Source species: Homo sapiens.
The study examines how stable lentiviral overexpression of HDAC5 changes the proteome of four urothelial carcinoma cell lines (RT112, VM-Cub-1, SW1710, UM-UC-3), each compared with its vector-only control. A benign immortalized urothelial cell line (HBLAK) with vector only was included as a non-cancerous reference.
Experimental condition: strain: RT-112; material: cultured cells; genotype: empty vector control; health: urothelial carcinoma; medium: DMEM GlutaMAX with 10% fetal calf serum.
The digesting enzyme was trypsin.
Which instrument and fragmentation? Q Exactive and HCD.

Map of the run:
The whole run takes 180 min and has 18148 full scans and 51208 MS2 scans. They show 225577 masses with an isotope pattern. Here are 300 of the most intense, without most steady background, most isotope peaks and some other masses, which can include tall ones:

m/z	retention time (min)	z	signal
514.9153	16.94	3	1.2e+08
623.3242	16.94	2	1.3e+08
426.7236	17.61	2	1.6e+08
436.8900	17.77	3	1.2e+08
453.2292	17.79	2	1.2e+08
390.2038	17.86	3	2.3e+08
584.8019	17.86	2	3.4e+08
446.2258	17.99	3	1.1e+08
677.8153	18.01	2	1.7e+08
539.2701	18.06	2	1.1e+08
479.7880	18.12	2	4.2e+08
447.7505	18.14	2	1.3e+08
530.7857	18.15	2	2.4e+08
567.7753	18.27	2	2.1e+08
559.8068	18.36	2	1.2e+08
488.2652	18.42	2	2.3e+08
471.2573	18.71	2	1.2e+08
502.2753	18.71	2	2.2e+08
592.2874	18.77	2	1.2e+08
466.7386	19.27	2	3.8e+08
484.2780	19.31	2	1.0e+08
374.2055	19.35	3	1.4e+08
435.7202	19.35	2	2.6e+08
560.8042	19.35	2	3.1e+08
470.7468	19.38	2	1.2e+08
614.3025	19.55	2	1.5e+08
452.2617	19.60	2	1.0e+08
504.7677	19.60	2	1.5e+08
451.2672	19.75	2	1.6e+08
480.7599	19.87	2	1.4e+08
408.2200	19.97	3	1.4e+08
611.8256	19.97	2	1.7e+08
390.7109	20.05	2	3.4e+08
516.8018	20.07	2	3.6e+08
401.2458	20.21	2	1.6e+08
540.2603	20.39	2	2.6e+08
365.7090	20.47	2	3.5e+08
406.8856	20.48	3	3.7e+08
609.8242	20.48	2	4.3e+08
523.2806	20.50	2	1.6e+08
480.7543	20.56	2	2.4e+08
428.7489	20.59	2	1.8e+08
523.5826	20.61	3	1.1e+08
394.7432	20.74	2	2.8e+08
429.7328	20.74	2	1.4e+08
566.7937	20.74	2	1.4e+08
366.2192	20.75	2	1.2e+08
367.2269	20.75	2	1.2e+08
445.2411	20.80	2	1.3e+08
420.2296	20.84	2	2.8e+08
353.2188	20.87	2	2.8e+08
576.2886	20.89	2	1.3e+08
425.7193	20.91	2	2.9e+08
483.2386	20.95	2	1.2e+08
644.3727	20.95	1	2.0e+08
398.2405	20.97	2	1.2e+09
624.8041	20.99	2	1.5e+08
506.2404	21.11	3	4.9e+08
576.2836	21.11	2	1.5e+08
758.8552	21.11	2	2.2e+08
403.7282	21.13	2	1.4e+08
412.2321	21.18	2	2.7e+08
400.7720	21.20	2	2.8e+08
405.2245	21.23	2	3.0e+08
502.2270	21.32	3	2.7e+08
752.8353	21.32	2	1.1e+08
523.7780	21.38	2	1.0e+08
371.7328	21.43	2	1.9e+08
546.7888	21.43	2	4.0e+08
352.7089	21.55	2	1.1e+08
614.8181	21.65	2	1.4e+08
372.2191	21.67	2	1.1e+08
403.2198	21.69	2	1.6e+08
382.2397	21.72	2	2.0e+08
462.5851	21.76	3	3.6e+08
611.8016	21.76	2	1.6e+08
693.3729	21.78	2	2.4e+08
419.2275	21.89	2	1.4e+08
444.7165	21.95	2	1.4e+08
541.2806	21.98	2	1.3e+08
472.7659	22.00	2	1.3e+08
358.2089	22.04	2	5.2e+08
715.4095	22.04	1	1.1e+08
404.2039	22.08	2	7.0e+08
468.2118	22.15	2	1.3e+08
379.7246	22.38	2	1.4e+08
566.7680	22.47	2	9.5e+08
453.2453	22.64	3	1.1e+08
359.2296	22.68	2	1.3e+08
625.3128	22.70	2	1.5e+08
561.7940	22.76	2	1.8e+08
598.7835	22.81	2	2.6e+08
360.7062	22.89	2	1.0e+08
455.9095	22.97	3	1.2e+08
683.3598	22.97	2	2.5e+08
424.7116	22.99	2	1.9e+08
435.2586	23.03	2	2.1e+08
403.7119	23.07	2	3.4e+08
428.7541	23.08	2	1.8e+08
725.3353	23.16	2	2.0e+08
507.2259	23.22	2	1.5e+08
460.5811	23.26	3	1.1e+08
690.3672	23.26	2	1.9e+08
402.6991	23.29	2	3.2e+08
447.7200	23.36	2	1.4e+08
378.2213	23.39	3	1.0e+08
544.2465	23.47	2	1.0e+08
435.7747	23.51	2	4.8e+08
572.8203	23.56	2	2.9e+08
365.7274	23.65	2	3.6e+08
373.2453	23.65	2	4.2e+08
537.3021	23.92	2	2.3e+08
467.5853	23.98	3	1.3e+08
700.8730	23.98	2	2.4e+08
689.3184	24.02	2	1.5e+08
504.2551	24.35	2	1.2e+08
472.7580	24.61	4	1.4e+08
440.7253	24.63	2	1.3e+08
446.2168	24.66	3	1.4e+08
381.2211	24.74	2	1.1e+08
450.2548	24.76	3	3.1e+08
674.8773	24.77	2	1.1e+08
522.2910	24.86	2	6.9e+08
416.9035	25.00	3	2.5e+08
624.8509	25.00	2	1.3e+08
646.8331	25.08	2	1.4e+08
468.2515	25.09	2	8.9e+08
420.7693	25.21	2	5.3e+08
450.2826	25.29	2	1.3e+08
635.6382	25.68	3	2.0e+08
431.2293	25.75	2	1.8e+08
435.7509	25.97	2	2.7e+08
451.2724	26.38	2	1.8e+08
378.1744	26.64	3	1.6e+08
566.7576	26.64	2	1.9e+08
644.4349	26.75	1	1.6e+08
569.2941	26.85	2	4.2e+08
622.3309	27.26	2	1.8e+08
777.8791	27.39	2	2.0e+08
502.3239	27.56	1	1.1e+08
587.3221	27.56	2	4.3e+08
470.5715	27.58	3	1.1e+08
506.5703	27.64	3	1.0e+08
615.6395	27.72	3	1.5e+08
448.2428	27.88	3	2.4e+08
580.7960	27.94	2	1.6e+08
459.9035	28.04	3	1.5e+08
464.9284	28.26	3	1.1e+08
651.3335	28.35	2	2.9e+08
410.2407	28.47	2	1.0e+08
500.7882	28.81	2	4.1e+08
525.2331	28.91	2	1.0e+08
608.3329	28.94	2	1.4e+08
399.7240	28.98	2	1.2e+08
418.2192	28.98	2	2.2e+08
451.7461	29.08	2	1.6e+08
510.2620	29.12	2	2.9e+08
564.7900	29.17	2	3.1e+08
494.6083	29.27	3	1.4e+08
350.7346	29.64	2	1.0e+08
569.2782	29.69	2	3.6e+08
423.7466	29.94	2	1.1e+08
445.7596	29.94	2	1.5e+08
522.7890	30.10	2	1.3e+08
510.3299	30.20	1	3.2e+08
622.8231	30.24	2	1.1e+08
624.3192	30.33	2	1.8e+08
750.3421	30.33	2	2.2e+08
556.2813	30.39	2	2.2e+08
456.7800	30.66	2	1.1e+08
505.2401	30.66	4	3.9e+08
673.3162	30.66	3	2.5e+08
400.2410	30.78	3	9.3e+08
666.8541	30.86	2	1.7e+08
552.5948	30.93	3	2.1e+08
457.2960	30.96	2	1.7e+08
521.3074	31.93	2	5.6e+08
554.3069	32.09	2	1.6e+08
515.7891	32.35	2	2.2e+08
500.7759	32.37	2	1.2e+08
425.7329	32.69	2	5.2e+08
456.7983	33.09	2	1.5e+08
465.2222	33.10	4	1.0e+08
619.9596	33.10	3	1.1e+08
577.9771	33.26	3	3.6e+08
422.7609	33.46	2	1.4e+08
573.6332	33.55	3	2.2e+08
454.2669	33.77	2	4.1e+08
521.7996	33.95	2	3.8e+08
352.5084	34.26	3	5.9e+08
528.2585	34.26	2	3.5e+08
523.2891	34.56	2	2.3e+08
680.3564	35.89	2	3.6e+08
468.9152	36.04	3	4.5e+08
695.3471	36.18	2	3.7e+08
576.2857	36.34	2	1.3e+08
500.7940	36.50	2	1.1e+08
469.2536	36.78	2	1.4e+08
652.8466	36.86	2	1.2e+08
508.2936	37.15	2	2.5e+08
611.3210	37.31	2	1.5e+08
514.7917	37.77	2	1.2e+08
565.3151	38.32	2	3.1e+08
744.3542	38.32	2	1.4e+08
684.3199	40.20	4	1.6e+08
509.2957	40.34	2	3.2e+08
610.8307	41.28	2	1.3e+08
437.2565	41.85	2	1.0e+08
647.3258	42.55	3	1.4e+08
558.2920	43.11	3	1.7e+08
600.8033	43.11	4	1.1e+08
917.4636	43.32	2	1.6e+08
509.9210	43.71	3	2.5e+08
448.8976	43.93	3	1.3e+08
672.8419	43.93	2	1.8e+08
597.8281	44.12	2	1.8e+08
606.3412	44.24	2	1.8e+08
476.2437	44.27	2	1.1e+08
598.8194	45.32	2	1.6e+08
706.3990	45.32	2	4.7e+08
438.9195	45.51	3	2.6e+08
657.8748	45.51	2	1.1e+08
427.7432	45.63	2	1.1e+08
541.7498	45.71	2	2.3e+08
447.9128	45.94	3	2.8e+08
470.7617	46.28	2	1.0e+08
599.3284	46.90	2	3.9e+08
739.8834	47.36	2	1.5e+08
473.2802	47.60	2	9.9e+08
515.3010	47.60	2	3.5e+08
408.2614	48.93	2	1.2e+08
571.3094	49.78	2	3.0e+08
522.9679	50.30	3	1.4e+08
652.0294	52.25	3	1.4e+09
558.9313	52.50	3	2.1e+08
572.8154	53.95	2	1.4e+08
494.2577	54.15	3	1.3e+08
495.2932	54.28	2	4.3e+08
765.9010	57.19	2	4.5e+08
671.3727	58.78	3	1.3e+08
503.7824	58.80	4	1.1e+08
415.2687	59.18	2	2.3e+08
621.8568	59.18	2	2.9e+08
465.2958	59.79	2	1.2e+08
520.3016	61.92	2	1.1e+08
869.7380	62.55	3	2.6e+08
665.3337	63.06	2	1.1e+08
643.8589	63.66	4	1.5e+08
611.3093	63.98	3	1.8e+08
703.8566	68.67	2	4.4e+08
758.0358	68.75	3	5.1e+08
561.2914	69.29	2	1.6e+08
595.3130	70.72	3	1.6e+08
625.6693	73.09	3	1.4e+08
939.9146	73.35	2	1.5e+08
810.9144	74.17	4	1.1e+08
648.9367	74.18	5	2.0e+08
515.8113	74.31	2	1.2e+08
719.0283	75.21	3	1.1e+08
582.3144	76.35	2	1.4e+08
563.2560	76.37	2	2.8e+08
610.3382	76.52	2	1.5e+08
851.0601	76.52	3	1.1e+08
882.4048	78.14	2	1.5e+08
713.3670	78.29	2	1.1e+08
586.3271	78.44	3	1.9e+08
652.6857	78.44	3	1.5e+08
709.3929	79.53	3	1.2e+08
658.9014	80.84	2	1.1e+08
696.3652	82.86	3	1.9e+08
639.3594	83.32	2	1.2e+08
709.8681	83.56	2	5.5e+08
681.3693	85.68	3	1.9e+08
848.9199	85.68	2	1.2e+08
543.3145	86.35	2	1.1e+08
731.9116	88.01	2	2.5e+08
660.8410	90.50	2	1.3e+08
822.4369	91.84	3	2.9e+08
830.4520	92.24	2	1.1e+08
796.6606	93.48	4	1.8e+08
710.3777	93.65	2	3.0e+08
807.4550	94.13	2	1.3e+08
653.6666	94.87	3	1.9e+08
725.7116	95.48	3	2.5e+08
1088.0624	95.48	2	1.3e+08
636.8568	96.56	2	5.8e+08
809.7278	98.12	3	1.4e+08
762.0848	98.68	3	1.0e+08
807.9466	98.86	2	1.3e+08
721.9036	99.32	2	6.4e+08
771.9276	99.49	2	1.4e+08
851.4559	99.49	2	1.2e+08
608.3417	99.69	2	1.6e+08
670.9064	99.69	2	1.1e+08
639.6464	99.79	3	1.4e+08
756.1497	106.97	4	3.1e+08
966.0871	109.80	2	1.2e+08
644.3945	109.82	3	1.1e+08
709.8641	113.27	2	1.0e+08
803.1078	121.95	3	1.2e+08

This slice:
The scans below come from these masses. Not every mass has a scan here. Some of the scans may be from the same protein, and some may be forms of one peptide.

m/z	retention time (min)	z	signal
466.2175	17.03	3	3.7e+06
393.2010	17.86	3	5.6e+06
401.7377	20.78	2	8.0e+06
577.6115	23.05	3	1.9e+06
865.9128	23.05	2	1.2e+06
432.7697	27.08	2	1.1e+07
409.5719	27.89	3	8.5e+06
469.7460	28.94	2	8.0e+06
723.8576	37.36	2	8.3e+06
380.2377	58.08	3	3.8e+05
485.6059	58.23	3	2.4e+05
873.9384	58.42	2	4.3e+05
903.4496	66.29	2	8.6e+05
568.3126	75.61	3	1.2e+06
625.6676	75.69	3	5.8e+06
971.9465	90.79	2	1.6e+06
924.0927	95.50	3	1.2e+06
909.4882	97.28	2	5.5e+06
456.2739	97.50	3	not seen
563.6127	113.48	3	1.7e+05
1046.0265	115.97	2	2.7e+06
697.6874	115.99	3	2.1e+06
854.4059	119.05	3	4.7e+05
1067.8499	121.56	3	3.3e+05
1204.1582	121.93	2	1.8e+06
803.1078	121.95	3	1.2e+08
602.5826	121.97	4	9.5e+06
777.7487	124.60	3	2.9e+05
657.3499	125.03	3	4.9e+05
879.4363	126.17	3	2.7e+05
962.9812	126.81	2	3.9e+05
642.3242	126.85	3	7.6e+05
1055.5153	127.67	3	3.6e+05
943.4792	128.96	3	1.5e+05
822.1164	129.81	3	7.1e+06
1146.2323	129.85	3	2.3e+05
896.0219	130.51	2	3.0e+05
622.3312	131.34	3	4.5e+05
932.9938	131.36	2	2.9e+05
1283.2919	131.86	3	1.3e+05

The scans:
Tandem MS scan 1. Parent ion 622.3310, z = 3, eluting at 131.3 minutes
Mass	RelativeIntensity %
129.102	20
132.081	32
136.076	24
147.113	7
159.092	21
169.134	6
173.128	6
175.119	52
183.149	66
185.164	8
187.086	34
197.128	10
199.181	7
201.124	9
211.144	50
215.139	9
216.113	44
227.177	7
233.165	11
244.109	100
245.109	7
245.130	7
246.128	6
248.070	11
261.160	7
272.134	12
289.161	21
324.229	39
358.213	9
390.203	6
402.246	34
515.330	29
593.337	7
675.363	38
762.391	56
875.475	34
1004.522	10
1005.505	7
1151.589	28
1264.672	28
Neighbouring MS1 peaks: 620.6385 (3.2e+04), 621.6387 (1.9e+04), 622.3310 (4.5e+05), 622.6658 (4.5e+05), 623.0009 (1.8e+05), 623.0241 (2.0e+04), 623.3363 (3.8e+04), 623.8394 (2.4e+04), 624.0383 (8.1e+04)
What it could be: {"GWFPILFELSC(+57.02)IINR": "near certain, 99%"}
Source protein: Brefeldin A-inhibited guanine nucleotide-exchange protein 1 (ARFGEF1, Q9Y6D6) (or a close relative)
Fragment matches: 159.092 [immonium W], 173.128 [internal LS-CO], 175.119 [y1], 183.149 [internal PI-CO], 199.181 [internal IL-CO], 201.124 [internal LS], 211.144 [internal PI], 216.113 [a2], 227.177 [internal IL], 233.165 [internal LF-CO], 244.109 [b2], 245.130 [internal FP], 248.070 [internal SC(+57.02)], 261.160 [internal LF], 272.134 [y2-NH3], 289.161 [y2], 324.229 [internal PIL], 358.213 [internal FPI], 390.203 [internal LFE], 402.246 [y3], 515.330 [y4], 675.363 [y5], 762.391 [y6], 875.475 [y7], 1004.522 [y8], 1151.589 [y9], 1264.672 [y10]

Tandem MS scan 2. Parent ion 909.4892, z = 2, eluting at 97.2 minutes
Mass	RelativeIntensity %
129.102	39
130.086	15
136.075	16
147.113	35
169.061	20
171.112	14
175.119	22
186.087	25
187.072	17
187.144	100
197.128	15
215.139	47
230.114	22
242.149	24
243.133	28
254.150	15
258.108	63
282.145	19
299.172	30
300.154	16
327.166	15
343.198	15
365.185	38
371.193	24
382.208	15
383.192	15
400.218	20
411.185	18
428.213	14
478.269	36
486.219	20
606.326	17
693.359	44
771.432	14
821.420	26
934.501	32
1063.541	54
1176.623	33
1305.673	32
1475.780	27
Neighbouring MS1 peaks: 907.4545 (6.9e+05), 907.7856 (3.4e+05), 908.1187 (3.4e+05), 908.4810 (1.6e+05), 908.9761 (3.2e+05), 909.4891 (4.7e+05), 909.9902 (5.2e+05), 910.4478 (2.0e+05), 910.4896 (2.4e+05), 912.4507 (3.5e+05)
What it could be: {"TLQGLEIELQSQLSMK": "likely, 65%", "TIQGLEIELQSQLSMK": "long shot, 30%"}
Mass alone cannot separate the I and L versions.
Source protein: Keratin, type I cytoskeletal 19 (KRT19, P08727) (or a close relative)
Fragment matches for the first candidate: 129.102 [y1-H2O], 130.086 [y1-NH3], 147.113 [y1], 171.112 [internal GL], 186.087 [internal QG], 187.144 [a2], 197.128 [b2-H2O], 215.139 [b2], 242.149 [internal LQ], 243.133 [internal LE], 282.145 [internal GLE-H2O], 299.172 [internal LQG], 300.154 [internal GLE], 343.198 [b3], 365.185 [y3], 371.193 [internal ELQ], 382.208 [b4-H2O], 383.192 [b4-NH3], 400.218 [b4], 428.213 [internal QGLE], 478.269 [y4], 606.326 [y5], 693.359 [y6], 821.420 [y7], 934.501 [y8], 1063.541 [y9], 1176.623 [y10], 1305.673 [y11], 1475.780 [y13]

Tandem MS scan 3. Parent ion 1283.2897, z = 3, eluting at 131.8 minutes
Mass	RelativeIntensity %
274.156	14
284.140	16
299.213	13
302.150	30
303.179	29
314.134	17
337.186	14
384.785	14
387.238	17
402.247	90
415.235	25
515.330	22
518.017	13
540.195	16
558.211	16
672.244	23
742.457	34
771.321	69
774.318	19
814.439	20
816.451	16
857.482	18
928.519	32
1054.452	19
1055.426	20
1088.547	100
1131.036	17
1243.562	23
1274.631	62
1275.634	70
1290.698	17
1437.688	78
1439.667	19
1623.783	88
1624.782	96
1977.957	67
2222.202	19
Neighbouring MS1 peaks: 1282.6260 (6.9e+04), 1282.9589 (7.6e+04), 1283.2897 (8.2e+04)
What it could be: {"NPTDEDVPWPGFILGQTPASVWYWC(+57.02)ADQVIVQR via the M+3 peak": "very likely, 90%"}
Source protein: Sodium/myo-inositol cotransporter (SLC5A3, P53794)
Fragment matches: 284.140 [internal PW], 302.150 [internal PGF], 303.179 [y2], 314.134 [internal PTD], 402.247 [y3], 415.235 [internal PGFI], 515.330 [y4], 540.195 [b5-NH3], 672.244 [b6], 742.457 [y6], 771.321 [b7], 857.482 [y7], 928.519 [y8], 1054.452 [b9], 1088.547 [y9], 1274.631 [y10], 1275.634 [y10 M+1], 1437.688 [y11], 1623.783 [y12], 1624.782 [y12 M+1], 1977.957 [y16]

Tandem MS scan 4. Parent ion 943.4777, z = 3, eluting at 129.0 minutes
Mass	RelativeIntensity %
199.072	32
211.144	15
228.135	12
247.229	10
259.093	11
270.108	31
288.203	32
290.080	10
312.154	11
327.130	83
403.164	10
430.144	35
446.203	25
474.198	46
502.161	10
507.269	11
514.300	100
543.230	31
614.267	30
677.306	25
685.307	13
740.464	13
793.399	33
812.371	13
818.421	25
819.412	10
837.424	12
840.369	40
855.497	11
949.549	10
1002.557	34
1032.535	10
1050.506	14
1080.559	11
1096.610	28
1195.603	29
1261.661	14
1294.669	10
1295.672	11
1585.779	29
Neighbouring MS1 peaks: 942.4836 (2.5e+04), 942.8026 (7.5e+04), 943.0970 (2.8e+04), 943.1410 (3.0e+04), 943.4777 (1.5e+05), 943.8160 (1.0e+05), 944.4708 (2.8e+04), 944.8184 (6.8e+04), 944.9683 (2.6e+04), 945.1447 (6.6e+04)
What it could be: {"AHASFYYPLLC(+57.02)EIMQFDLIPELR via the M+2 peak": "very likely, 90%"}
Source protein: Brefeldin A-inhibited guanine nucleotide-exchange protein 1 (ARFGEF1, Q9Y6D6)
Fragment matches: 288.203 [y2], 403.164 [internal LC(+57.02)E], 514.300 [y4], 677.306 [b6], 740.464 [y6], 812.371 [a7], 840.369 [b7], 855.497 [y7], 1002.557 [y8], 1050.506 [b9], 1261.661 [y10]

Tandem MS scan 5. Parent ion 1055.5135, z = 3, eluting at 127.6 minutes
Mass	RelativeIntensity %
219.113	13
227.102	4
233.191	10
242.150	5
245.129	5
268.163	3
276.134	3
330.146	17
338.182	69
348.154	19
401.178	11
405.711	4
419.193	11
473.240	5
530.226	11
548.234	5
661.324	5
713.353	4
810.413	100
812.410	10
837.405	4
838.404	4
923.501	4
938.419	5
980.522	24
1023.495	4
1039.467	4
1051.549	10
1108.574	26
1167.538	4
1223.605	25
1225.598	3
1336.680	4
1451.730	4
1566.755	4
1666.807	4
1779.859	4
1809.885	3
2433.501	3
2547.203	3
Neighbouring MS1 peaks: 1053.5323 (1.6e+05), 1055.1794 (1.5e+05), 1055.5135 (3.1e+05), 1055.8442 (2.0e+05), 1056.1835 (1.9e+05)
What it could be: {"EAFAELQTDIHELTNDLDGAGIPFLDYR via the M+1 peak": "near certain, 98%"}
Source protein: Plexin-A1 (PLXNA1, Q9UIW2)
Fragment matches: 219.113 [internal AF], 242.150 [internal LQ], 245.129 [internal PF], 268.163 [internal GIP], 330.146 [b3-H2O], 338.182 [y2], 348.154 [b3], 401.178 [b4-H2O], 405.711 [y6²⁺], 419.193 [b4], 473.240 [internal PFLD], 530.226 [b5-H2O], 548.234 [b5], 661.324 [b6], 713.353 [y5], 810.413 [y6], 923.501 [y7], 980.522 [y8], 1023.495 [y18²⁺], 1051.549 [y9], 1108.574 [y10], 1223.605 [y11], 1336.680 [y12], 1451.730 [y13], 1666.807 [y15], 1779.859 [y16]

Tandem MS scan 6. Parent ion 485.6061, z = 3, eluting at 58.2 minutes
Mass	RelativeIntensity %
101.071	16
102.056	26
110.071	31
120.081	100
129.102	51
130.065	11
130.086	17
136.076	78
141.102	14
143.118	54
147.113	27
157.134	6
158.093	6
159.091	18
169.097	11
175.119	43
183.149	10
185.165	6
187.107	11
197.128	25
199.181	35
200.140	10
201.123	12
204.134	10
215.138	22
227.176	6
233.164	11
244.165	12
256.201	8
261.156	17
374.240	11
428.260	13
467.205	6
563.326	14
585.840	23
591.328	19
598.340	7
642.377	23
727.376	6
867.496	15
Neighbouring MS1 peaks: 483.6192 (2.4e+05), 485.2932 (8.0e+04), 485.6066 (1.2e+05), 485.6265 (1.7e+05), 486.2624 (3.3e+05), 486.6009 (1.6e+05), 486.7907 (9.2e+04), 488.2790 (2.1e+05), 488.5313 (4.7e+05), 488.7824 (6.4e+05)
What it could be: {"RSALYYVDLIGGK": "near certain, 99%"}
Source protein: Acylamino-acid-releasing enzyme (APEH, P13798)
Fragment matches: 129.102 [y1-H2O], 130.086 [y1-NH3], 136.076 [immonium Y], 147.113 [y1], 158.093 [b3²⁺], 187.107 [y2-NH3], 204.134 [y2], 244.165 [y5²⁺], 261.156 [y3], 374.240 [y4], 428.260 [b4], 563.326 [a5], 591.328 [b5]

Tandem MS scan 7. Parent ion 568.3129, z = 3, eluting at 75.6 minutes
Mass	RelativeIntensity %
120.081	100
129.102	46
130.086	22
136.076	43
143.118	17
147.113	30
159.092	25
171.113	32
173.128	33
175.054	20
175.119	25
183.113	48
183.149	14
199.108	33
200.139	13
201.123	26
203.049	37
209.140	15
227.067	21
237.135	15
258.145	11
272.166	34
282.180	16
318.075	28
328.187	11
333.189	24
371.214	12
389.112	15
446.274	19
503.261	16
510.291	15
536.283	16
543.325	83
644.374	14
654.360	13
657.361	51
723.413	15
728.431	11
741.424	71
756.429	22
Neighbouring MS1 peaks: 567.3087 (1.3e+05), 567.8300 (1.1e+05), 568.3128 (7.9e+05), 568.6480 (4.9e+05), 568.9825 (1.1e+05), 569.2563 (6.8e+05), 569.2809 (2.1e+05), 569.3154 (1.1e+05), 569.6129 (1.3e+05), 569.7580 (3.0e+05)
What it could be: {"(+57.02)-VMVLDFVTPTPLGTR": "long shot, 30%", "something else": "likely, 70%"}
Source protein: Thioredoxin reductase 1, cytoplasmic (TXNRD1, Q16881), if the peptide is right
Fragment matches: 120.081 [immonium F], 129.102 [a1], 175.119 [y1], 272.166 [y5²⁺], 328.187 [internal VLD], 333.189 [y3], 371.214 [y7²⁺], 446.274 [y4], 543.325 [y5], 644.374 [y6], 723.413 [y7-H2O], 741.424 [y7]

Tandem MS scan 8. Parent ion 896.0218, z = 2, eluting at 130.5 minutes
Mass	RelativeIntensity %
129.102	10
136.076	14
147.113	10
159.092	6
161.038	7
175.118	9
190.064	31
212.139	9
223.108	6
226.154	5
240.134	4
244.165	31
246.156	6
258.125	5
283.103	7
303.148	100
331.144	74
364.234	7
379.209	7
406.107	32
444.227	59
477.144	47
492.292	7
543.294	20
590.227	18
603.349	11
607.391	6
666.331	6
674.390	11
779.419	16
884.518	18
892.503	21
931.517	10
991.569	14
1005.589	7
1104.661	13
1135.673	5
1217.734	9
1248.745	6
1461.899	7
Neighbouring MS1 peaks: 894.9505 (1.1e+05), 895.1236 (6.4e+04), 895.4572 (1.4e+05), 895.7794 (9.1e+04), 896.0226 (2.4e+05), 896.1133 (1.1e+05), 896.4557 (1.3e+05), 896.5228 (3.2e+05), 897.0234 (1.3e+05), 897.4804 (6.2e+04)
What it could be: {"(+57.02)-C(+57.02)ILVITWIQHLIPK": "toss-up, 60%", "something else": "toss-up, 40%"}
Source protein: Proteasome activator complex subunit 2 (PSME2, Q9UL46), if the peptide is right
Fragment matches: 129.102 [y1-H2O], 147.113 [y1], 159.092 [immonium W], 190.064 [a1], 226.154 [y2-H2O], 244.165 [y2], 303.148 [a2], 331.144 [b2], 364.234 [internal HLI], 379.209 [internal IQH], 444.227 [b3], 492.292 [internal IQHL], 543.294 [b4], 607.391 [y5], 1248.745 [y10]

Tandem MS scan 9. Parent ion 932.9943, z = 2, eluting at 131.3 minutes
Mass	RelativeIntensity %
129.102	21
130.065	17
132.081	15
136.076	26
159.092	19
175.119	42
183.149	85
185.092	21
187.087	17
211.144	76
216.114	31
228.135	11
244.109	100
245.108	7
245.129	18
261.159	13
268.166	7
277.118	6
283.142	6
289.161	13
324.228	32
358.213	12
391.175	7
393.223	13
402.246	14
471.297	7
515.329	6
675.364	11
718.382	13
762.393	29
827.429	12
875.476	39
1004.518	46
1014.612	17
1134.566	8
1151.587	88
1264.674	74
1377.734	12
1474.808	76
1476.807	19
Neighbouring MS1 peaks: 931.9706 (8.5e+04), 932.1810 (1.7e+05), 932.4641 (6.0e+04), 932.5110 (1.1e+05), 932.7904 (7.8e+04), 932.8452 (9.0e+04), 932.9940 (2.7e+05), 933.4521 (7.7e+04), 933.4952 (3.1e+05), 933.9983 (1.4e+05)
Same neutral mass as scan 1, in a different charge state and at about the same time. Shared peaks include scan 1's y3, y4, y5, y6, y7, y8, y9 and y10.
What it could be: {"GWFPILFELSC(+57.02)IINR": "near certain, 99%"}
Source protein: Brefeldin A-inhibited guanine nucleotide-exchange protein 1 (ARFGEF1, Q9Y6D6) (or a close relative)
Fragment matches: 159.092 [immonium W], 175.119 [y1], 183.149 [internal PI-CO], 211.144 [internal PI], 216.114 [a2], 228.135 [internal IN], 244.109 [b2], 245.129 [internal FP], 261.159 [internal LF], 277.118 [internal FE], 289.161 [y2], 324.228 [internal PIL], 358.213 [internal FPI], 391.175 [b3], 402.246 [y3], 471.297 [internal FPIL], 515.329 [y4], 675.364 [y5], 762.393 [y6], 875.476 [y7], 1004.518 [y8], 1134.566 [y9-NH3], 1151.587 [y9], 1264.674 [y10], 1474.808 [y12]

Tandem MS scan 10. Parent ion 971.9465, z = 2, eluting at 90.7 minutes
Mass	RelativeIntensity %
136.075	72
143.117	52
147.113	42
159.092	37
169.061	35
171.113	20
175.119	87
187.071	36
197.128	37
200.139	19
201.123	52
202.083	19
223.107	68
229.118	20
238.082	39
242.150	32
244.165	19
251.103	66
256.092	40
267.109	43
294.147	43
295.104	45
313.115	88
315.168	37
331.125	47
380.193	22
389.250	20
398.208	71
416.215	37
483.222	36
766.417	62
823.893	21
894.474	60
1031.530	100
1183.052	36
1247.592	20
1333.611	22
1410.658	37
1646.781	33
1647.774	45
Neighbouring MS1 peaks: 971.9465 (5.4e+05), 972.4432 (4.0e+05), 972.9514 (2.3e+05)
What it could be: {"TNM(+15.99)LGYTDHQFTELTR": "very likely, 85%", "something else": "long shot, 15%"}
Source protein: Citrate synthase, mitochondrial (CS, O75390)
Fragment matches: 136.075 [immonium Y], 175.119 [y1], 389.250 [y3], 766.417 [y6], 894.474 [y7], 1031.530 [y8], 1247.592 [y10], 1410.658 [y11]

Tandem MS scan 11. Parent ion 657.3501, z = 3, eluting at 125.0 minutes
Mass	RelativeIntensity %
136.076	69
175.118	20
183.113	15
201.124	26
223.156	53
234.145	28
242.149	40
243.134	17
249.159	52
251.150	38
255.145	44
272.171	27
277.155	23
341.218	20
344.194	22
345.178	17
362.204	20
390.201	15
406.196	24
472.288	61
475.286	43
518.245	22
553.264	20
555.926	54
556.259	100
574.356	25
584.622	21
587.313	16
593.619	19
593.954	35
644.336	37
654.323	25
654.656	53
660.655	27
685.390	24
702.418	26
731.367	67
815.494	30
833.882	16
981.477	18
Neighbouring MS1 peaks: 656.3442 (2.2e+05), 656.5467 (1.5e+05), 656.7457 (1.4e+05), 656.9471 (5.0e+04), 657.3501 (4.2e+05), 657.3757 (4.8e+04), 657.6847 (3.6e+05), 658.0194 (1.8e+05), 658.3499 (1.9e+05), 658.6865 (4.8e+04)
What it could be: {"YLEFISEC(+57.02)IIQVLQSK": "near certain, 99%"}
Source protein: Myoglobin (MB, P02144)
Fragment matches: 136.076 [immonium Y], 234.145 [y2], 249.159 [a2], 277.155 [b2], 341.218 [internal IQV], 344.194 [y3-H2O], 345.178 [y3-NH3], 362.204 [y3], 390.201 [internal LEF], 406.196 [b3], 475.286 [y4], 553.264 [b4], 574.356 [y5], 644.336 [y11-NH3²⁺], 685.390 [y6-NH3], 702.418 [y6], 815.494 [y7]

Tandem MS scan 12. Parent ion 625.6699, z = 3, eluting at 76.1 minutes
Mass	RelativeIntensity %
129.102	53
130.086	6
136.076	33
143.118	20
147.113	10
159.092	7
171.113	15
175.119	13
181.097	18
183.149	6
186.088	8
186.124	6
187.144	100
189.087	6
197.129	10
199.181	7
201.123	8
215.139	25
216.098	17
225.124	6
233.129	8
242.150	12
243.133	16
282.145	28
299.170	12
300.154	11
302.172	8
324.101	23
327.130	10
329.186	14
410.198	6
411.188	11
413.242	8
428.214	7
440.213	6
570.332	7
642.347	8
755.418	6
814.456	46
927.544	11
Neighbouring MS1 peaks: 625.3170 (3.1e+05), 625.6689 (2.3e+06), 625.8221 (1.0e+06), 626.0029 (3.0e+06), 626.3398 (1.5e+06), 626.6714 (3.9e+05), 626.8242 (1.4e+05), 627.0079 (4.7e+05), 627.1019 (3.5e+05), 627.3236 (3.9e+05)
What it could be: {"TLQGLEIELQSQLSM(+57.02)K": "long shot, 25%", "TIQGLEIELQSQLSM(+57.02)K": "long shot, 10%", "something else": "likely, 65%"}
Mass alone cannot separate the I and L versions.
Source protein: Keratin, type I cytoskeletal 19 (KRT19, P08727) (or a close relative), if the peptide is right
Fragment matches for the first candidate: 129.102 [y1-H2O], 130.086 [y1-NH3], 147.113 [y1], 187.144 [a2], 197.129 [b2-H2O], 215.139 [b2], 282.145 [internal GLE-H2O], 299.170 [internal LQG], 300.154 [internal GLE], 413.242 [internal GLEI], 428.214 [internal QGLE], 642.347 [b6], 755.418 [b7]

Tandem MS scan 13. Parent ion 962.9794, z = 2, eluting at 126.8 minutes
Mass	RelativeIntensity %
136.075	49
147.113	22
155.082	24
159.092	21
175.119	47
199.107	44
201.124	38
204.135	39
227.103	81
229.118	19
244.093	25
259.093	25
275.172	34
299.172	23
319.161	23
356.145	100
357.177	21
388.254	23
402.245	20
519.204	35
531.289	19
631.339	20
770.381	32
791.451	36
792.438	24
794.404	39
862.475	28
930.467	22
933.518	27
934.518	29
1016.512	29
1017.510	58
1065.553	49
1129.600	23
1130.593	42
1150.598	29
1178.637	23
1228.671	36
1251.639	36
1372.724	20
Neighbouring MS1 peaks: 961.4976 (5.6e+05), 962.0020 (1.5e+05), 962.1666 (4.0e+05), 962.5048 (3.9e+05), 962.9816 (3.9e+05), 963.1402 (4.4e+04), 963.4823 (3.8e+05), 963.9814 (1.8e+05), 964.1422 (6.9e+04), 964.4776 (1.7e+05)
What it could be: {"DLPEEYLSAIYNEIAGK": "near certain, 99%"}
Source protein: Brefeldin A-inhibited guanine nucleotide-exchange protein 1 (ARFGEF1, Q9Y6D6)
Fragment matches: 136.075 [immonium Y], 147.113 [y1], 201.124 [a2], 204.135 [y2], 229.118 [b2], 275.172 [y3], 356.145 [internal PEE], 357.177 [internal NEI], 388.254 [y4], 631.339 [y6], 794.404 [y7], 1065.553 [y10], 1178.637 [y11]

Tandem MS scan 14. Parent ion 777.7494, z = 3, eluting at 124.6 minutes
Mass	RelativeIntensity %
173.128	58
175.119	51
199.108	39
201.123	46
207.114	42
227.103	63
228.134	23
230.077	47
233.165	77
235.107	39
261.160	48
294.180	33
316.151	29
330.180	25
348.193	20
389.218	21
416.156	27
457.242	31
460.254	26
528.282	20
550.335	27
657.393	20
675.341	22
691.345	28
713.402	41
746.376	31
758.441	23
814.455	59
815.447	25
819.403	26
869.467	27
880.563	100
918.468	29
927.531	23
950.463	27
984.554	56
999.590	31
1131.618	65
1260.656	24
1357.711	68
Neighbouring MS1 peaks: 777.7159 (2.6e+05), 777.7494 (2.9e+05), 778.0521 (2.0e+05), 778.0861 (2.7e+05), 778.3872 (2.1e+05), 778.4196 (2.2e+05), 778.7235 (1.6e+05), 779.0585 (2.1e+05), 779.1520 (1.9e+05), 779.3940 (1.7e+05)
What it could be: {"FIQAWQSLPEFGLTYYLVR": "very likely, 90%"}
Source protein: Fermitin family homolog 1 (FERMT1, Q9BQL6)
Fragment matches: 175.119 [y1], 233.165 [a2], 261.160 [b2], 389.218 [b3], 460.254 [b4], 550.335 [y4], 713.402 [y5], 814.455 [y6], 927.531 [y7], 984.554 [y8], 1131.618 [y9], 1260.656 [y10], 1357.711 [y11]
Looks chimeric with: TVDLQDAEEAVELVQYAYFK (3+), giving 201.123 [b2], 294.180 [y2], 316.151 [b3], 457.242 [y3], 528.282 [y4], 691.345 [y5], 819.403 [y6], 918.468 [y7]

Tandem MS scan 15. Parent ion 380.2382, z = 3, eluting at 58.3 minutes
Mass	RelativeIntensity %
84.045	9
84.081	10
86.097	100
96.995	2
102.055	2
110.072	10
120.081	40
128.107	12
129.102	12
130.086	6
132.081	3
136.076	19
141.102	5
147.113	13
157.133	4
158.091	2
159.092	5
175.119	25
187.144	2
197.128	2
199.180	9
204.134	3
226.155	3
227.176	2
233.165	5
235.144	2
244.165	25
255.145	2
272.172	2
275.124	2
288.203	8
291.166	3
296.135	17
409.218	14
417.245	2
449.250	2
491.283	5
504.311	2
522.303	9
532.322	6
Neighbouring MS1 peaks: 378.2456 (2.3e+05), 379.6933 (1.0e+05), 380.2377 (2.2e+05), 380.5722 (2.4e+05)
What it could be: {"(+57.02)-THILLFLPK": "long shot, 35%", "TH(+57.02)ILLFLPK": "long shot, 35%", "something else": "long shot, 30%"}
The peaks do not settle the modification site.
Source protein: Protein disulfide-isomerase (P4HB, P07237), if the peptide is right
Fragment matches for the first candidate: 84.081 [immonium K-NH3], 86.097 [immonium L/I], 110.072 [immonium H], 120.081 [immonium F], 129.102 [y1-H2O], 130.086 [y1-NH3], 147.113 [y1], 199.180 [internal IL-CO], 226.155 [y2-H2O], 227.176 [internal IL], 244.165 [y2], 296.135 [b2], 409.218 [b3], 522.303 [b4]

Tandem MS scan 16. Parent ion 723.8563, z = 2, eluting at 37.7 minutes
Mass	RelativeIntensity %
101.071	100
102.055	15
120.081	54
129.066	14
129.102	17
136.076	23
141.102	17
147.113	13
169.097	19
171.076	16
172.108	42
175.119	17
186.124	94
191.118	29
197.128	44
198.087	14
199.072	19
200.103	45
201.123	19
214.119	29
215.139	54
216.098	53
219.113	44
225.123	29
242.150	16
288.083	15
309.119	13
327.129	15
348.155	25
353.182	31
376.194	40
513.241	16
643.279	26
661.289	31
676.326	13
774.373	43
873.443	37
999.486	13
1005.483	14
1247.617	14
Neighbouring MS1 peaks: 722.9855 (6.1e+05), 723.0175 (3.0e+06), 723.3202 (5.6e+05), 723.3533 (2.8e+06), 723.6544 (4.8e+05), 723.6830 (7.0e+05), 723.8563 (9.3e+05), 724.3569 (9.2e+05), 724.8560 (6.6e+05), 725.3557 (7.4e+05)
What it could be: {"(+57.02)-AALEDTLAETEAR": "long shot, 35%", "something else": "likely, 65%"}
Source protein: Keratin, type I cytoskeletal 19 (KRT19, P08727) (or a close relative), if the peptide is right
Fragment matches: 101.071 [a1], 102.055 [immonium E], 129.066 [b1], 172.108 [a2], 175.119 [y1], 200.103 [b2], 676.326 [y6], 1005.483 [y9], 1247.617 [y11]

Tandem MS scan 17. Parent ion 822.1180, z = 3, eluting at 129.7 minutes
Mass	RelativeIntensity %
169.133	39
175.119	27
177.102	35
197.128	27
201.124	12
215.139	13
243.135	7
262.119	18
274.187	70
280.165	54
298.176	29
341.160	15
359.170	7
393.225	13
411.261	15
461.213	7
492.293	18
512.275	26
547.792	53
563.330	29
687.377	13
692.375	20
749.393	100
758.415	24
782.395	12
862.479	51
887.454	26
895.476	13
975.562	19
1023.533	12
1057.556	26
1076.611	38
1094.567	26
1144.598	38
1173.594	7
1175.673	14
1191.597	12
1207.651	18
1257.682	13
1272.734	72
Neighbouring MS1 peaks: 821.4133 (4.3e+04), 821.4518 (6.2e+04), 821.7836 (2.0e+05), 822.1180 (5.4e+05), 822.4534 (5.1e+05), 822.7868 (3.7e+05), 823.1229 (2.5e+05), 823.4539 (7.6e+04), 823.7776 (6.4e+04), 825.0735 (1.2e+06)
What it could be: {"(+57.02)-FGAQLAHIQALISGIEAQLGDVR": "toss-up, 60%", "WTAISALEYGVPVTLIGEAVFAR via the M+1 peak": "long shot, 5%", "something else": "long shot, 35%"}
The fragments do not clearly separate these candidates.
Source protein: Keratin, type I cytoskeletal 19 (KRT19, P08727) (or a close relative), if the peptide is right
Fragment matches for the first candidate: 175.119 [y1], 177.102 [a1], 201.124 [internal IS], 215.139 [internal IE-CO], 243.135 [internal IE], 262.119 [b2], 274.187 [y2], 280.165 [y5²⁺], 461.213 [b4], 512.275 [b9²⁺], 547.792 [b10²⁺], 687.377 [y6], 758.415 [y7], 782.395 [b7], 887.454 [y8], 895.476 [b8], 1023.533 [b9], 1057.556 [y10], 1094.567 [b10], 1144.598 [y11], 1207.651 [b11], 1257.682 [y12]

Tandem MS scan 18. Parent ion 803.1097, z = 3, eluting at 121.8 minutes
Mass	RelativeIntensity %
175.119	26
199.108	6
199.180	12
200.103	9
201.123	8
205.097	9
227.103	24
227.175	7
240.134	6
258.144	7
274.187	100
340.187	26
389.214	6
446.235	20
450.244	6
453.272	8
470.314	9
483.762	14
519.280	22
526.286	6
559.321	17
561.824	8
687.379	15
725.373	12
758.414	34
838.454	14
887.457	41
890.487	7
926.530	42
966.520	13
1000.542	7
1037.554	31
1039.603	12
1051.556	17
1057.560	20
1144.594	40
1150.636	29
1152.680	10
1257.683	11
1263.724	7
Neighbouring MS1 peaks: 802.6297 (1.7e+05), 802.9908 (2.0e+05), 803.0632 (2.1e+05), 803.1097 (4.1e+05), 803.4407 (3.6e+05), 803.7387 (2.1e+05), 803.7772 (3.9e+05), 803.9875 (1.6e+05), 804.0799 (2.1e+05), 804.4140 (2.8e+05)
What it could be: {"FGAQLAHIQALISGIEAQLGDVR": "near certain, 99%"}
Source protein: Keratin, type I cytoskeletal 19 (KRT19, P08727) (or a close relative)
Fragment matches: 175.119 [y1], 199.180 [internal LI-CO], 200.103 [internal AQ], 201.123 [internal IS], 205.097 [b2], 227.175 [internal LI], 240.134 [internal ISG-H2O], 258.144 [internal ISG], 274.187 [y2], 389.214 [y3], 446.235 [y4], 450.244 [internal QLAH], 483.762 [b9²⁺], 519.280 [b10²⁺], 559.321 [y5], 687.379 [y6], 725.373 [b7], 758.414 [y7], 838.454 [b8], 887.457 [y8], 966.520 [b9], 1000.542 [y9], 1037.554 [b10], 1057.560 [y10], 1144.594 [y11], 1150.636 [b11], 1257.683 [y12], 1263.724 [b12]

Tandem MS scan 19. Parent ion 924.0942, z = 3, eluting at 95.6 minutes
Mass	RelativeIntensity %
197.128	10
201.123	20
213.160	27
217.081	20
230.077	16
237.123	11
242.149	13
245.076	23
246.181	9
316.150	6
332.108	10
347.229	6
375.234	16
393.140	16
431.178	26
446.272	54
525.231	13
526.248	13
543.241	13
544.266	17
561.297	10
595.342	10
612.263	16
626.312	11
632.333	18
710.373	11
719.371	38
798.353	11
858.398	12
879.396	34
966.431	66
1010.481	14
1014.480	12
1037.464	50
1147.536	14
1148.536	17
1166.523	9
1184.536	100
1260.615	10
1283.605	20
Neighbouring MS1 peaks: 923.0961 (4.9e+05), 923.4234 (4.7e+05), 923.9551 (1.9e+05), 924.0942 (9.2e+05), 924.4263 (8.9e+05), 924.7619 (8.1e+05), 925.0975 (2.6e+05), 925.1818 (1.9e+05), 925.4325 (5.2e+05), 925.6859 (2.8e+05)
What it could be: {"SVEDLQWSPTENTVFASC(+57.02)SADASIR": "near certain, 98%"}
Source protein: Glutamate-rich WD repeat-containing protein 1 (GRWD1, Q9BQ67)
Fragment matches: 201.123 [internal TV], 217.081 [internal ED-CO], 242.149 [internal LQ], 245.076 [internal ED], 316.150 [b3], 375.234 [y3], 431.178 [b4], 446.272 [y4], 526.248 [b5-H2O], 543.241 [internal PTENT], 544.266 [b5], 561.297 [y5], 632.333 [y6], 719.371 [y7], 858.398 [b7], 879.396 [y8], 966.431 [y9], 1037.464 [y10], 1166.523 [y11-H2O], 1184.536 [y11], 1283.605 [y12]

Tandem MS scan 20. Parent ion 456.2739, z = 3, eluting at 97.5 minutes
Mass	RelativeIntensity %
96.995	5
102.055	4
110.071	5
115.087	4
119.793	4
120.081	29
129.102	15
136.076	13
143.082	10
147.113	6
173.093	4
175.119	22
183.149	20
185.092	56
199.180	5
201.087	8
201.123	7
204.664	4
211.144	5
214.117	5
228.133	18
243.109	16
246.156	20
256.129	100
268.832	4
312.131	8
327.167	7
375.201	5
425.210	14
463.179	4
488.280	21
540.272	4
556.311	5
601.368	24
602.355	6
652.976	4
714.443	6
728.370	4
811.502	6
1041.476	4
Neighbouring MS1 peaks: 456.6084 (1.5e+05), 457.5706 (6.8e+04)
What it could be: {"NQSLIPLLLEAR": "near certain, 99%"}
Source protein: Ankyrin repeat domain-containing protein 22 (ANKRD22, Q5VYY1)
Fragment matches: 102.055 [immonium E], 175.119 [y1], 243.109 [b2], 246.156 [y2], 312.131 [b3-H2O], 375.201 [y3], 425.210 [b4-H2O], 488.280 [y4], 556.311 [b5], 601.368 [y5], 714.443 [y6], 811.502 [y7]

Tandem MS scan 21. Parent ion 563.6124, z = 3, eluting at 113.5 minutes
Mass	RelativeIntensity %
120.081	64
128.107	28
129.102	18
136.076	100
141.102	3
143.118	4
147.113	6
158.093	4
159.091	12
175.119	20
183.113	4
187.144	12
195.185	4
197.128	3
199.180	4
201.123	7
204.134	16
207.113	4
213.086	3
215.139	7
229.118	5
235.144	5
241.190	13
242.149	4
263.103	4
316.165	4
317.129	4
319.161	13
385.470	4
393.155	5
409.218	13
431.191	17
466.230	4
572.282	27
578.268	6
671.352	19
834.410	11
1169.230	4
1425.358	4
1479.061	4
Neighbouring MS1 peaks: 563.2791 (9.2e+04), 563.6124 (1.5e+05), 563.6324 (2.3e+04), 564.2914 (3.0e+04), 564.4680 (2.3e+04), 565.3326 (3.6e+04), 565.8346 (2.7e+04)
What it could be: {"FPAFDIYYVYSFR via the M+1 peak": "near certain, 99%"}
Source protein: Plexin-A1 (PLXNA1, Q9UIW2)
Fragment matches: 120.081 [immonium F], 136.076 [immonium Y], 158.093 [y1-NH3], 175.119 [y1], 201.123 [internal DI-CO], 229.118 [internal DI], 263.103 [internal FD], 316.165 [b3], 409.218 [y3], 431.191 [internal PAFD], 572.282 [y4], 578.268 [b5], 671.352 [y5], 834.410 [y6]

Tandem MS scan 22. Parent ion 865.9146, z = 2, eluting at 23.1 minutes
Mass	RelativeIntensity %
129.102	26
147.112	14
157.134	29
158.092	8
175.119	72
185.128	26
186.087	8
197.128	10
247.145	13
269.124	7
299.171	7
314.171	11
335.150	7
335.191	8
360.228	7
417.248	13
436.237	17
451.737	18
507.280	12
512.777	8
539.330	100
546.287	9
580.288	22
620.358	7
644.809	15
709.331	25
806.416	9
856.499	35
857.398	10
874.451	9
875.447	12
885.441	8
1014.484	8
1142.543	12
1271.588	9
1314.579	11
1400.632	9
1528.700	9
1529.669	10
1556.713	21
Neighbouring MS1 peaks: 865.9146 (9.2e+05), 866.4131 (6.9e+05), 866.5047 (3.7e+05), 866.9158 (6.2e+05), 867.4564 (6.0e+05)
What it could be: {"ALEEEQEAREELER": "near certain, 99%"}
Source protein: Myosin-14 (MYH14, Q7Z406)
Fragment matches: 157.134 [a2], 158.092 [y1-NH3], 175.119 [y1], 185.128 [b2], 314.171 [b3], 417.248 [y3], 451.737 [y7²⁺], 546.287 [y4], 580.288 [y9²⁺], 644.809 [y10²⁺], 709.331 [y11²⁺], 857.398 [precursor-NH3²⁺], 885.441 [y7-NH3], 1014.484 [y8-NH3], 1142.543 [y9-NH3], 1271.588 [y10-NH3], 1314.579 [b11], 1400.632 [y11-NH3], 1529.669 [y12-NH3], 1556.713 [b13]

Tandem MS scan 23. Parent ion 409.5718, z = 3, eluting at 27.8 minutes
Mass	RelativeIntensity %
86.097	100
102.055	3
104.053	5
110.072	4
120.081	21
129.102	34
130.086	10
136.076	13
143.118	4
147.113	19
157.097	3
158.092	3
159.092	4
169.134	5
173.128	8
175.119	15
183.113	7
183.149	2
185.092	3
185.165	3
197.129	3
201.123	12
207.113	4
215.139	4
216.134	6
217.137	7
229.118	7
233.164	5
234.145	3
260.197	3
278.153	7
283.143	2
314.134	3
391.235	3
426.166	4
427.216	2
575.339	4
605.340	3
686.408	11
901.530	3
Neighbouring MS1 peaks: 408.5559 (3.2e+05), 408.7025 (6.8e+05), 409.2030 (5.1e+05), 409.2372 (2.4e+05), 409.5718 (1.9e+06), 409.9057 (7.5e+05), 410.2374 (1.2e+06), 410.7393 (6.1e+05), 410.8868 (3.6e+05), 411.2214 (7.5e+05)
What it could be: {"IDPSKPESILK": "near certain, 99%"}
Source protein: LRP chaperone MESD (MESD, Q14696)
Fragment matches: 86.097 [immonium L/I], 102.055 [immonium E], 129.102 [y1-H2O], 130.086 [y1-NH3], 147.113 [y1], 157.097 [internal PS-CO], 185.092 [internal PS], 201.123 [a2], 216.134 [internal SK], 229.118 [b2], 260.197 [y2], 314.134 [internal PES], 427.216 [internal PESI], 686.408 [y6], 901.530 [y8]

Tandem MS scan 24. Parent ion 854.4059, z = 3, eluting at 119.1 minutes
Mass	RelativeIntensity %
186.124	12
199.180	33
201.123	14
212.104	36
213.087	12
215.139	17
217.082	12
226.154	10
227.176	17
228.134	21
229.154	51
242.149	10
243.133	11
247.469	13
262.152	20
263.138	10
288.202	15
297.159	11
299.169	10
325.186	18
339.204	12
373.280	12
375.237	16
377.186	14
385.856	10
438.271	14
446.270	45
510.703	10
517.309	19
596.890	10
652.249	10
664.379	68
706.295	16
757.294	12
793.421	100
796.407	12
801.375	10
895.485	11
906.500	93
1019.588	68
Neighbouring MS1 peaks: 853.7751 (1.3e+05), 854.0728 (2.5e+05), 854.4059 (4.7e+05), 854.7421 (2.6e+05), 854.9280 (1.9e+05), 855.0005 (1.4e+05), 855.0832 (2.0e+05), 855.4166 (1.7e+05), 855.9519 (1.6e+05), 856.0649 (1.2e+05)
What it could be: {"TGTETDTC(+57.02)TAC(+57.02)AGTLILEFAALSR via the M+2 peak": "very likely, 90%"}
Source protein: ER degradation-enhancing alpha-mannosidase-like protein 3 (EDEM3, Q9BZQ6)
Fragment matches: 199.180 [internal LI-CO], 201.123 [internal LS], 215.139 [internal TL], 217.082 [internal TD], 227.176 [internal LI], 243.133 [internal LE], 262.152 [y2], 375.237 [y3], 446.270 [y4], 517.309 [y5], 664.379 [y6], 706.295 [b7], 793.421 [y7], 906.500 [y8], 1019.588 [y9]

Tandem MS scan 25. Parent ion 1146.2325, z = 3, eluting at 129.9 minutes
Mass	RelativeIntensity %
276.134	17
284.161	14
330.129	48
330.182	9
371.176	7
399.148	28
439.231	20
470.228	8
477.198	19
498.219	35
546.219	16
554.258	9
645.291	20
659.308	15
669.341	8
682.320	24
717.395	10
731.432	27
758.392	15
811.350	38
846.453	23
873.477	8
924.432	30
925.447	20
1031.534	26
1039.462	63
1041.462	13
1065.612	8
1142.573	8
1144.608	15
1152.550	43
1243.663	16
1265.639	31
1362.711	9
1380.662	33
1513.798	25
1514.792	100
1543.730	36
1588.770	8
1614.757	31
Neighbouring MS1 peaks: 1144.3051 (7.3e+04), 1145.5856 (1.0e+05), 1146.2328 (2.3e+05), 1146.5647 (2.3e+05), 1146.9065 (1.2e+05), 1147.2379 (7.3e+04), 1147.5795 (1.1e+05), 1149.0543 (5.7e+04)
What it could be: {"AADPVSPLLHELTFQAMAYDLLDIEQDTYR via the M+1 peak": "very likely, 90%"}
Source protein: Syntaxin-binding protein 2 (STXBP2, Q15833)
Fragment matches: 276.134 [internal FQ], 284.161 [internal PVS], 439.231 [y3], 554.258 [y4], 682.320 [y5], 811.350 [y6], 924.432 [y7], 1039.462 [y8], 1142.573 [b21²⁺], 1152.550 [y9], 1243.663 [b12], 1265.639 [y10], 1380.662 [y11], 1543.730 [y12], 1614.757 [y13]

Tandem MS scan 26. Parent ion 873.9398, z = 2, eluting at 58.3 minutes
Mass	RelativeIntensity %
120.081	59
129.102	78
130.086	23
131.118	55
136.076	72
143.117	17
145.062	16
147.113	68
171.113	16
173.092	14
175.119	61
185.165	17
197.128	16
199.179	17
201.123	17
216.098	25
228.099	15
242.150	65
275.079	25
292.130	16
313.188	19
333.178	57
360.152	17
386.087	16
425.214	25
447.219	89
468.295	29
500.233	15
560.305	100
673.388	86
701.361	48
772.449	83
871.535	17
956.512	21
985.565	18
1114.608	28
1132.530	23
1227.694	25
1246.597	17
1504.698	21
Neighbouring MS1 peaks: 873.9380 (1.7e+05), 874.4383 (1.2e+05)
What it could be: {"SGTNC(+57.02)LENVVILNGEK": "near certain, 99%"}
Source protein: Brefeldin A-inhibited guanine nucleotide-exchange protein 1 (ARFGEF1, Q9Y6D6)
Fragment matches: 129.102 [y1-H2O], 130.086 [y1-NH3], 145.062 [b2], 147.113 [y1], 216.098 [internal TN], 228.099 [b3-H2O], 275.079 [internal NC(+57.02)], 313.188 [internal NVV], 333.178 [y3], 360.152 [b4], 447.219 [y4], 560.305 [y5], 673.388 [y6], 772.449 [y7], 871.535 [y8], 985.565 [y9], 1114.608 [y10], 1227.694 [y11]

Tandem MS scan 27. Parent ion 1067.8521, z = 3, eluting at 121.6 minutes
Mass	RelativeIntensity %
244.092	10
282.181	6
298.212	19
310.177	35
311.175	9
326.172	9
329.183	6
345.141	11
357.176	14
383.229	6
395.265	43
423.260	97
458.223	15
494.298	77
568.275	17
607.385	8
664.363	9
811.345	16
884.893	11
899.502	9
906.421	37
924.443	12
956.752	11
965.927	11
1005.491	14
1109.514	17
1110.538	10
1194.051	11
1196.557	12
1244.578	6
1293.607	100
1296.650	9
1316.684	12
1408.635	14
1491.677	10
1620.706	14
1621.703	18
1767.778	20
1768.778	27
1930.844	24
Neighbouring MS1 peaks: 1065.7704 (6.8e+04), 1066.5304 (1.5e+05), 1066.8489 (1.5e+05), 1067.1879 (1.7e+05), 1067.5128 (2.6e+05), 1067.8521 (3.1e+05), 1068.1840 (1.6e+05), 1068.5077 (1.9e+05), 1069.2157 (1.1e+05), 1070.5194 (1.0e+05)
What it could be: {"LAIFPDGTHNDTWQC(+57.02)QGYFTALEQFIK via the M+1 peak": "toss-up, 40%", "LAIFPDGTHN(+0.98)DTWQC(+57.02)QGYFTALEQFIK": "long shot, 10%", "something else": "toss-up, 50%"}
Either deamidation, or the instrument picked a heavier isotope.
Source protein: Protein ABHD13 (ABHD13, Q7L211), if the peptide is right
Fragment matches for the first candidate: 298.212 [b3], 664.363 [y5], 1316.684 [y11]

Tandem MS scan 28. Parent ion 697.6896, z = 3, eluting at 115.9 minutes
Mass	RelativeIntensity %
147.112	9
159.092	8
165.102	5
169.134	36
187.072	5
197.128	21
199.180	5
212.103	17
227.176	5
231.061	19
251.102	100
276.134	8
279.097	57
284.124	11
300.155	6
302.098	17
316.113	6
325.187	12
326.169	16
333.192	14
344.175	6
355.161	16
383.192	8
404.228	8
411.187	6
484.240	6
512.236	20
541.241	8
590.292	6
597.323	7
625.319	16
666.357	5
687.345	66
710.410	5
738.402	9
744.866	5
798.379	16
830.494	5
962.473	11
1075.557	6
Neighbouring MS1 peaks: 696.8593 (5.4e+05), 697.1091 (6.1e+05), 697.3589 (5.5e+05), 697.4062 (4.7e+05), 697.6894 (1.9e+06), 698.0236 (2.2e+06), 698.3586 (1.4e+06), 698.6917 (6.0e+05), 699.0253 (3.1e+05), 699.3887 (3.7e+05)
What it could be: {"DYIPVEGELLFQPGEAWK": "very likely, 90%"}
Source protein: Integrin beta-4 (ITGB4, P16144)
Fragment matches: 147.112 [y1], 159.092 [immonium W], 169.134 [internal PV-CO], 187.072 [internal EG], 197.128 [internal PV], 199.180 [internal LL-CO], 227.176 [internal LL], 251.102 [a2], 276.134 [internal FQ], 279.097 [b2], 284.124 [internal PGE], 300.155 [internal GEL], 316.113 [internal EGE], 326.169 [internal PVE], 333.192 [y2], 344.175 [y6²⁺], 355.161 [internal PGEA], 383.192 [internal PVEG], 404.228 [y3], 512.236 [internal PVEGE], 541.241 [internal PGEAW], 590.292 [y5], 625.319 [internal PVEGEL], 687.345 [y6], 798.379 [y7-NH3], 962.473 [y8], 1075.557 [y9]

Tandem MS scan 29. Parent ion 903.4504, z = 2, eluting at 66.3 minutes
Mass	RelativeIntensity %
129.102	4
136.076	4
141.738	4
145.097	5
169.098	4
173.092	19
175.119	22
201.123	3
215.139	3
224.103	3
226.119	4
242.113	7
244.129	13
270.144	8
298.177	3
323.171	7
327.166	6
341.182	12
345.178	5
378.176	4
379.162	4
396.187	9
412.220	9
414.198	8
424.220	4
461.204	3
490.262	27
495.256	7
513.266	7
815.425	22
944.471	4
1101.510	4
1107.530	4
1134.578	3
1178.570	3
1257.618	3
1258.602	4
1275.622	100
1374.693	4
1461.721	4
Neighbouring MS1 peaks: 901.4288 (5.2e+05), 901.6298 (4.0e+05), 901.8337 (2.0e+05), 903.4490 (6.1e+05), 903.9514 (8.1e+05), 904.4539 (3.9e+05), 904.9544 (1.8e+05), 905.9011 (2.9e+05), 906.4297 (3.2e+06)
What it could be: {"TAATSVPAYEPLDSLDR": "near certain, 99%"}
Source protein: RNA-binding protein 15 (RBM15, Q96T37)
Fragment matches: 136.076 [immonium Y], 145.097 [a2], 169.098 [internal PA], 173.092 [b2], 175.119 [y1], 201.123 [internal SL], 226.119 [b3-H2O], 244.129 [b3], 327.166 [b4-H2O], 345.178 [b4], 414.198 [b5-H2O], 461.204 [internal PAYE], 490.262 [y4], 513.266 [b6-H2O], 815.425 [y7], 944.471 [y8], 1107.530 [y9], 1178.570 [y10], 1257.618 [y11-H2O], 1258.602 [y11-NH3], 1275.622 [y11], 1374.693 [y12], 1461.721 [y13]

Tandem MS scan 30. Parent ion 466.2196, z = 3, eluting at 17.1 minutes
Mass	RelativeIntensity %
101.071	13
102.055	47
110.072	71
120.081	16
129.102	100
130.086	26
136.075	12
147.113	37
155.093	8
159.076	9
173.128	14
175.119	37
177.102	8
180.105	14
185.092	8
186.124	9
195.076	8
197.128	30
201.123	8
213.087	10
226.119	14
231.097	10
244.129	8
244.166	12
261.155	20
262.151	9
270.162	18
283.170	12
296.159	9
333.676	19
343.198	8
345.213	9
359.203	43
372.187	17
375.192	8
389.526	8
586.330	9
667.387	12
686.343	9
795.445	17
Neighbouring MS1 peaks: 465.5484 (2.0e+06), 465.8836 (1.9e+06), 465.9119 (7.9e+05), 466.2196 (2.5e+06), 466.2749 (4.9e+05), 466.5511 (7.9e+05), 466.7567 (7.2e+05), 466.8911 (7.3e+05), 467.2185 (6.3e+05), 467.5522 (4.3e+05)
What it could be: {"TETMNVVMETNK": "very likely, 90%"}
Source protein: Nucleoprotein TPR (TPR, P12270)
Fragment matches: 102.055 [immonium E], 129.102 [y1-H2O], 130.086 [y1-NH3], 147.113 [y1], 213.087 [b2-H2O], 231.097 [b2], 244.129 [y2-NH3], 261.155 [y2], 389.526 [y10³⁺]

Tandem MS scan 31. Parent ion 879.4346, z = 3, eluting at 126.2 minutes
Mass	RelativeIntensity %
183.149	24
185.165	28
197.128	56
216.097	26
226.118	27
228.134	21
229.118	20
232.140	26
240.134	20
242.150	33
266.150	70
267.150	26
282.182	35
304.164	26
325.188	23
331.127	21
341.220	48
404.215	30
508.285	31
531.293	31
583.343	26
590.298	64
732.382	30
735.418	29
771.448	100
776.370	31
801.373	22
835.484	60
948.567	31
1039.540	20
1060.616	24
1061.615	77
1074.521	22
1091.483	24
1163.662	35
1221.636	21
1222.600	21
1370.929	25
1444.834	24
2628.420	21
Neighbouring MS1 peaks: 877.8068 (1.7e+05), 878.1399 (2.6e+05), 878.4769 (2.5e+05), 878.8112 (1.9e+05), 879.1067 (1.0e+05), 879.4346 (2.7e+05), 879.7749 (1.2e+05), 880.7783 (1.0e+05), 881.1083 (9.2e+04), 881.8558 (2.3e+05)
What it could be: {"LVEQINISQDWSDFALWWEQK via the M+1 peak": "likely, 80%", "something else": "long shot, 20%"}
Source protein: Fermitin family homolog 1 (FERMT1, Q9BQL6), if the peptide is right
Fragment matches: 185.165 [a2], 404.215 [y3], 583.343 [b5], 590.298 [y4], 776.370 [y5], 1074.521 [y17-H2O²⁺], 1222.600 [y9]

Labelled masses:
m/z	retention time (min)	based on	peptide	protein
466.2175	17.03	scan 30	TETMNVVMETNK	TPR
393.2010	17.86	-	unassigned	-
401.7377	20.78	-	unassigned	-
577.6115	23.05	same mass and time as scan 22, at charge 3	ALEEEQEAREELER	MYH14
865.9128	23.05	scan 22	ALEEEQEAREELER	MYH14
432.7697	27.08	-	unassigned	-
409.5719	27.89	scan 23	IDPSKPESILK	MESD
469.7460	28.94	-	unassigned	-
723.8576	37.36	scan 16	(+57.02)-AALEDTLAETEAR (only a guess)	KRT19 (or a close relative), if the peptide is right
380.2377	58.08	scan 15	(+57.02)-THILLFLPK (only a guess)	P4HB, if the peptide is right
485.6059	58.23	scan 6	RSALYYVDLIGGK	APEH
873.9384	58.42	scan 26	SGTNC(+57.02)LENVVILNGEK	ARFGEF1
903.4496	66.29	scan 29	TAATSVPAYEPLDSLDR	RBM15
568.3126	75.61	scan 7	(+57.02)-VMVLDFVTPTPLGTR (only a guess)	TXNRD1, if the peptide is right
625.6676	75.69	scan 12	TLQGLEIELQSQLSM(+57.02)K (only a guess)	KRT19 (or a close relative), if the peptide is right
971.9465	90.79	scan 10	TNM(+15.99)LGYTDHQFTELTR	CS
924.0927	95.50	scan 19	SVEDLQWSPTENTVFASC(+57.02)SADASIR	GRWD1
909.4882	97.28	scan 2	TLQGLEIELQSQLSMK (I or L uncertain)	KRT19 (or a close relative)
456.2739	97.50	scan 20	NQSLIPLLLEAR	ANKRD22
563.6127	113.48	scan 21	FPAFDIYYVYSFR via the M+1 peak	PLXNA1
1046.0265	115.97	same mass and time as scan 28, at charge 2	DYIPVEGELLFQPGEAWK	ITGB4
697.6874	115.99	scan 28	DYIPVEGELLFQPGEAWK	ITGB4
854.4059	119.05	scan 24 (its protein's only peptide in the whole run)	TGTETDTC(+57.02)TAC(+57.02)AGTLILEFAALSR via the M+2 peak	EDEM3 (rests on one peptide)
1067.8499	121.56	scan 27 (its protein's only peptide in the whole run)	LAIFPDGTHNDTWQC(+57.02)QGYFTALEQFIK via the M+1 peak (only a guess)	ABHD13, if the peptide is right (rests on one peptide)
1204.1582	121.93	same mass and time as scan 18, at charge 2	FGAQLAHIQALISGIEAQLGDVR	KRT19 (or a close relative)
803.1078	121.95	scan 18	FGAQLAHIQALISGIEAQLGDVR	KRT19 (or a close relative)
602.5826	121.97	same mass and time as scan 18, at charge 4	FGAQLAHIQALISGIEAQLGDVR	KRT19 (or a close relative)
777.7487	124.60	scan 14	FIQAWQSLPEFGLTYYLVR	FERMT1
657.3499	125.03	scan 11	YLEFISEC(+57.02)IIQVLQSK	MB
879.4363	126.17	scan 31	LVEQINISQDWSDFALWWEQK via the M+1 peak (uncertain)	FERMT1, if the peptide is right
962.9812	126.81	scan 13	DLPEEYLSAIYNEIAGK	ARFGEF1
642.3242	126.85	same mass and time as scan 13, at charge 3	DLPEEYLSAIYNEIAGK	ARFGEF1
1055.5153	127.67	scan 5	EAFAELQTDIHELTNDLDGAGIPFLDYR via the M+1 peak	PLXNA1
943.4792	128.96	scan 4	AHASFYYPLLC(+57.02)EIMQFDLIPELR via the M+2 peak	ARFGEF1
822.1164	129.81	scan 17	(+57.02)-FGAQLAHIQALISGIEAQLGDVR (uncertain)	KRT19 (or a close relative), if the peptide is right
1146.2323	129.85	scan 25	AADPVSPLLHELTFQAMAYDLLDIEQDTYR via the M+1 peak	STXBP2
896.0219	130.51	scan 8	(+57.02)-C(+57.02)ILVITWIQHLIPK (uncertain)	PSME2, if the peptide is right
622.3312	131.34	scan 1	GWFPILFELSC(+57.02)IINR	ARFGEF1 (or a close relative)
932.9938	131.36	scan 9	GWFPILFELSC(+57.02)IINR	ARFGEF1 (or a close relative)
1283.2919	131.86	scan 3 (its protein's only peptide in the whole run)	NPTDEDVPWPGFILGQTPASVWYWC(+57.02)ADQVIVQR via the M+3 peak	SLC5A3 (rests on one peptide)

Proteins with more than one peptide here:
- Scans 1, 4, 9, 13 and 26: 4 peptides of Brefeldin A-inhibited guanine nucleotide-exchange protein 1 (ARFGEF1, Q9Y6D6). These scans cover residues 864-880, 1381-1395, 1499-1514 and 1798-1820 of its 1849 residues. 1 of the peptides could also come from a close relative.
- Scans 2 and 18: 2 peptides of Keratin, type I cytoskeletal 19 (KRT19, P08727). These scans cover residues 302-317 and 331-353 of its 400 residues. 1 of the peptides could also come from a close relative. Scans 12, 16 and 17 may belong here too.
- Scans 5 and 21: 2 peptides of Plexin-A1 (PLXNA1, Q9UIW2). These scans cover residues 239-251 and 1298-1325 of its 1896 residues.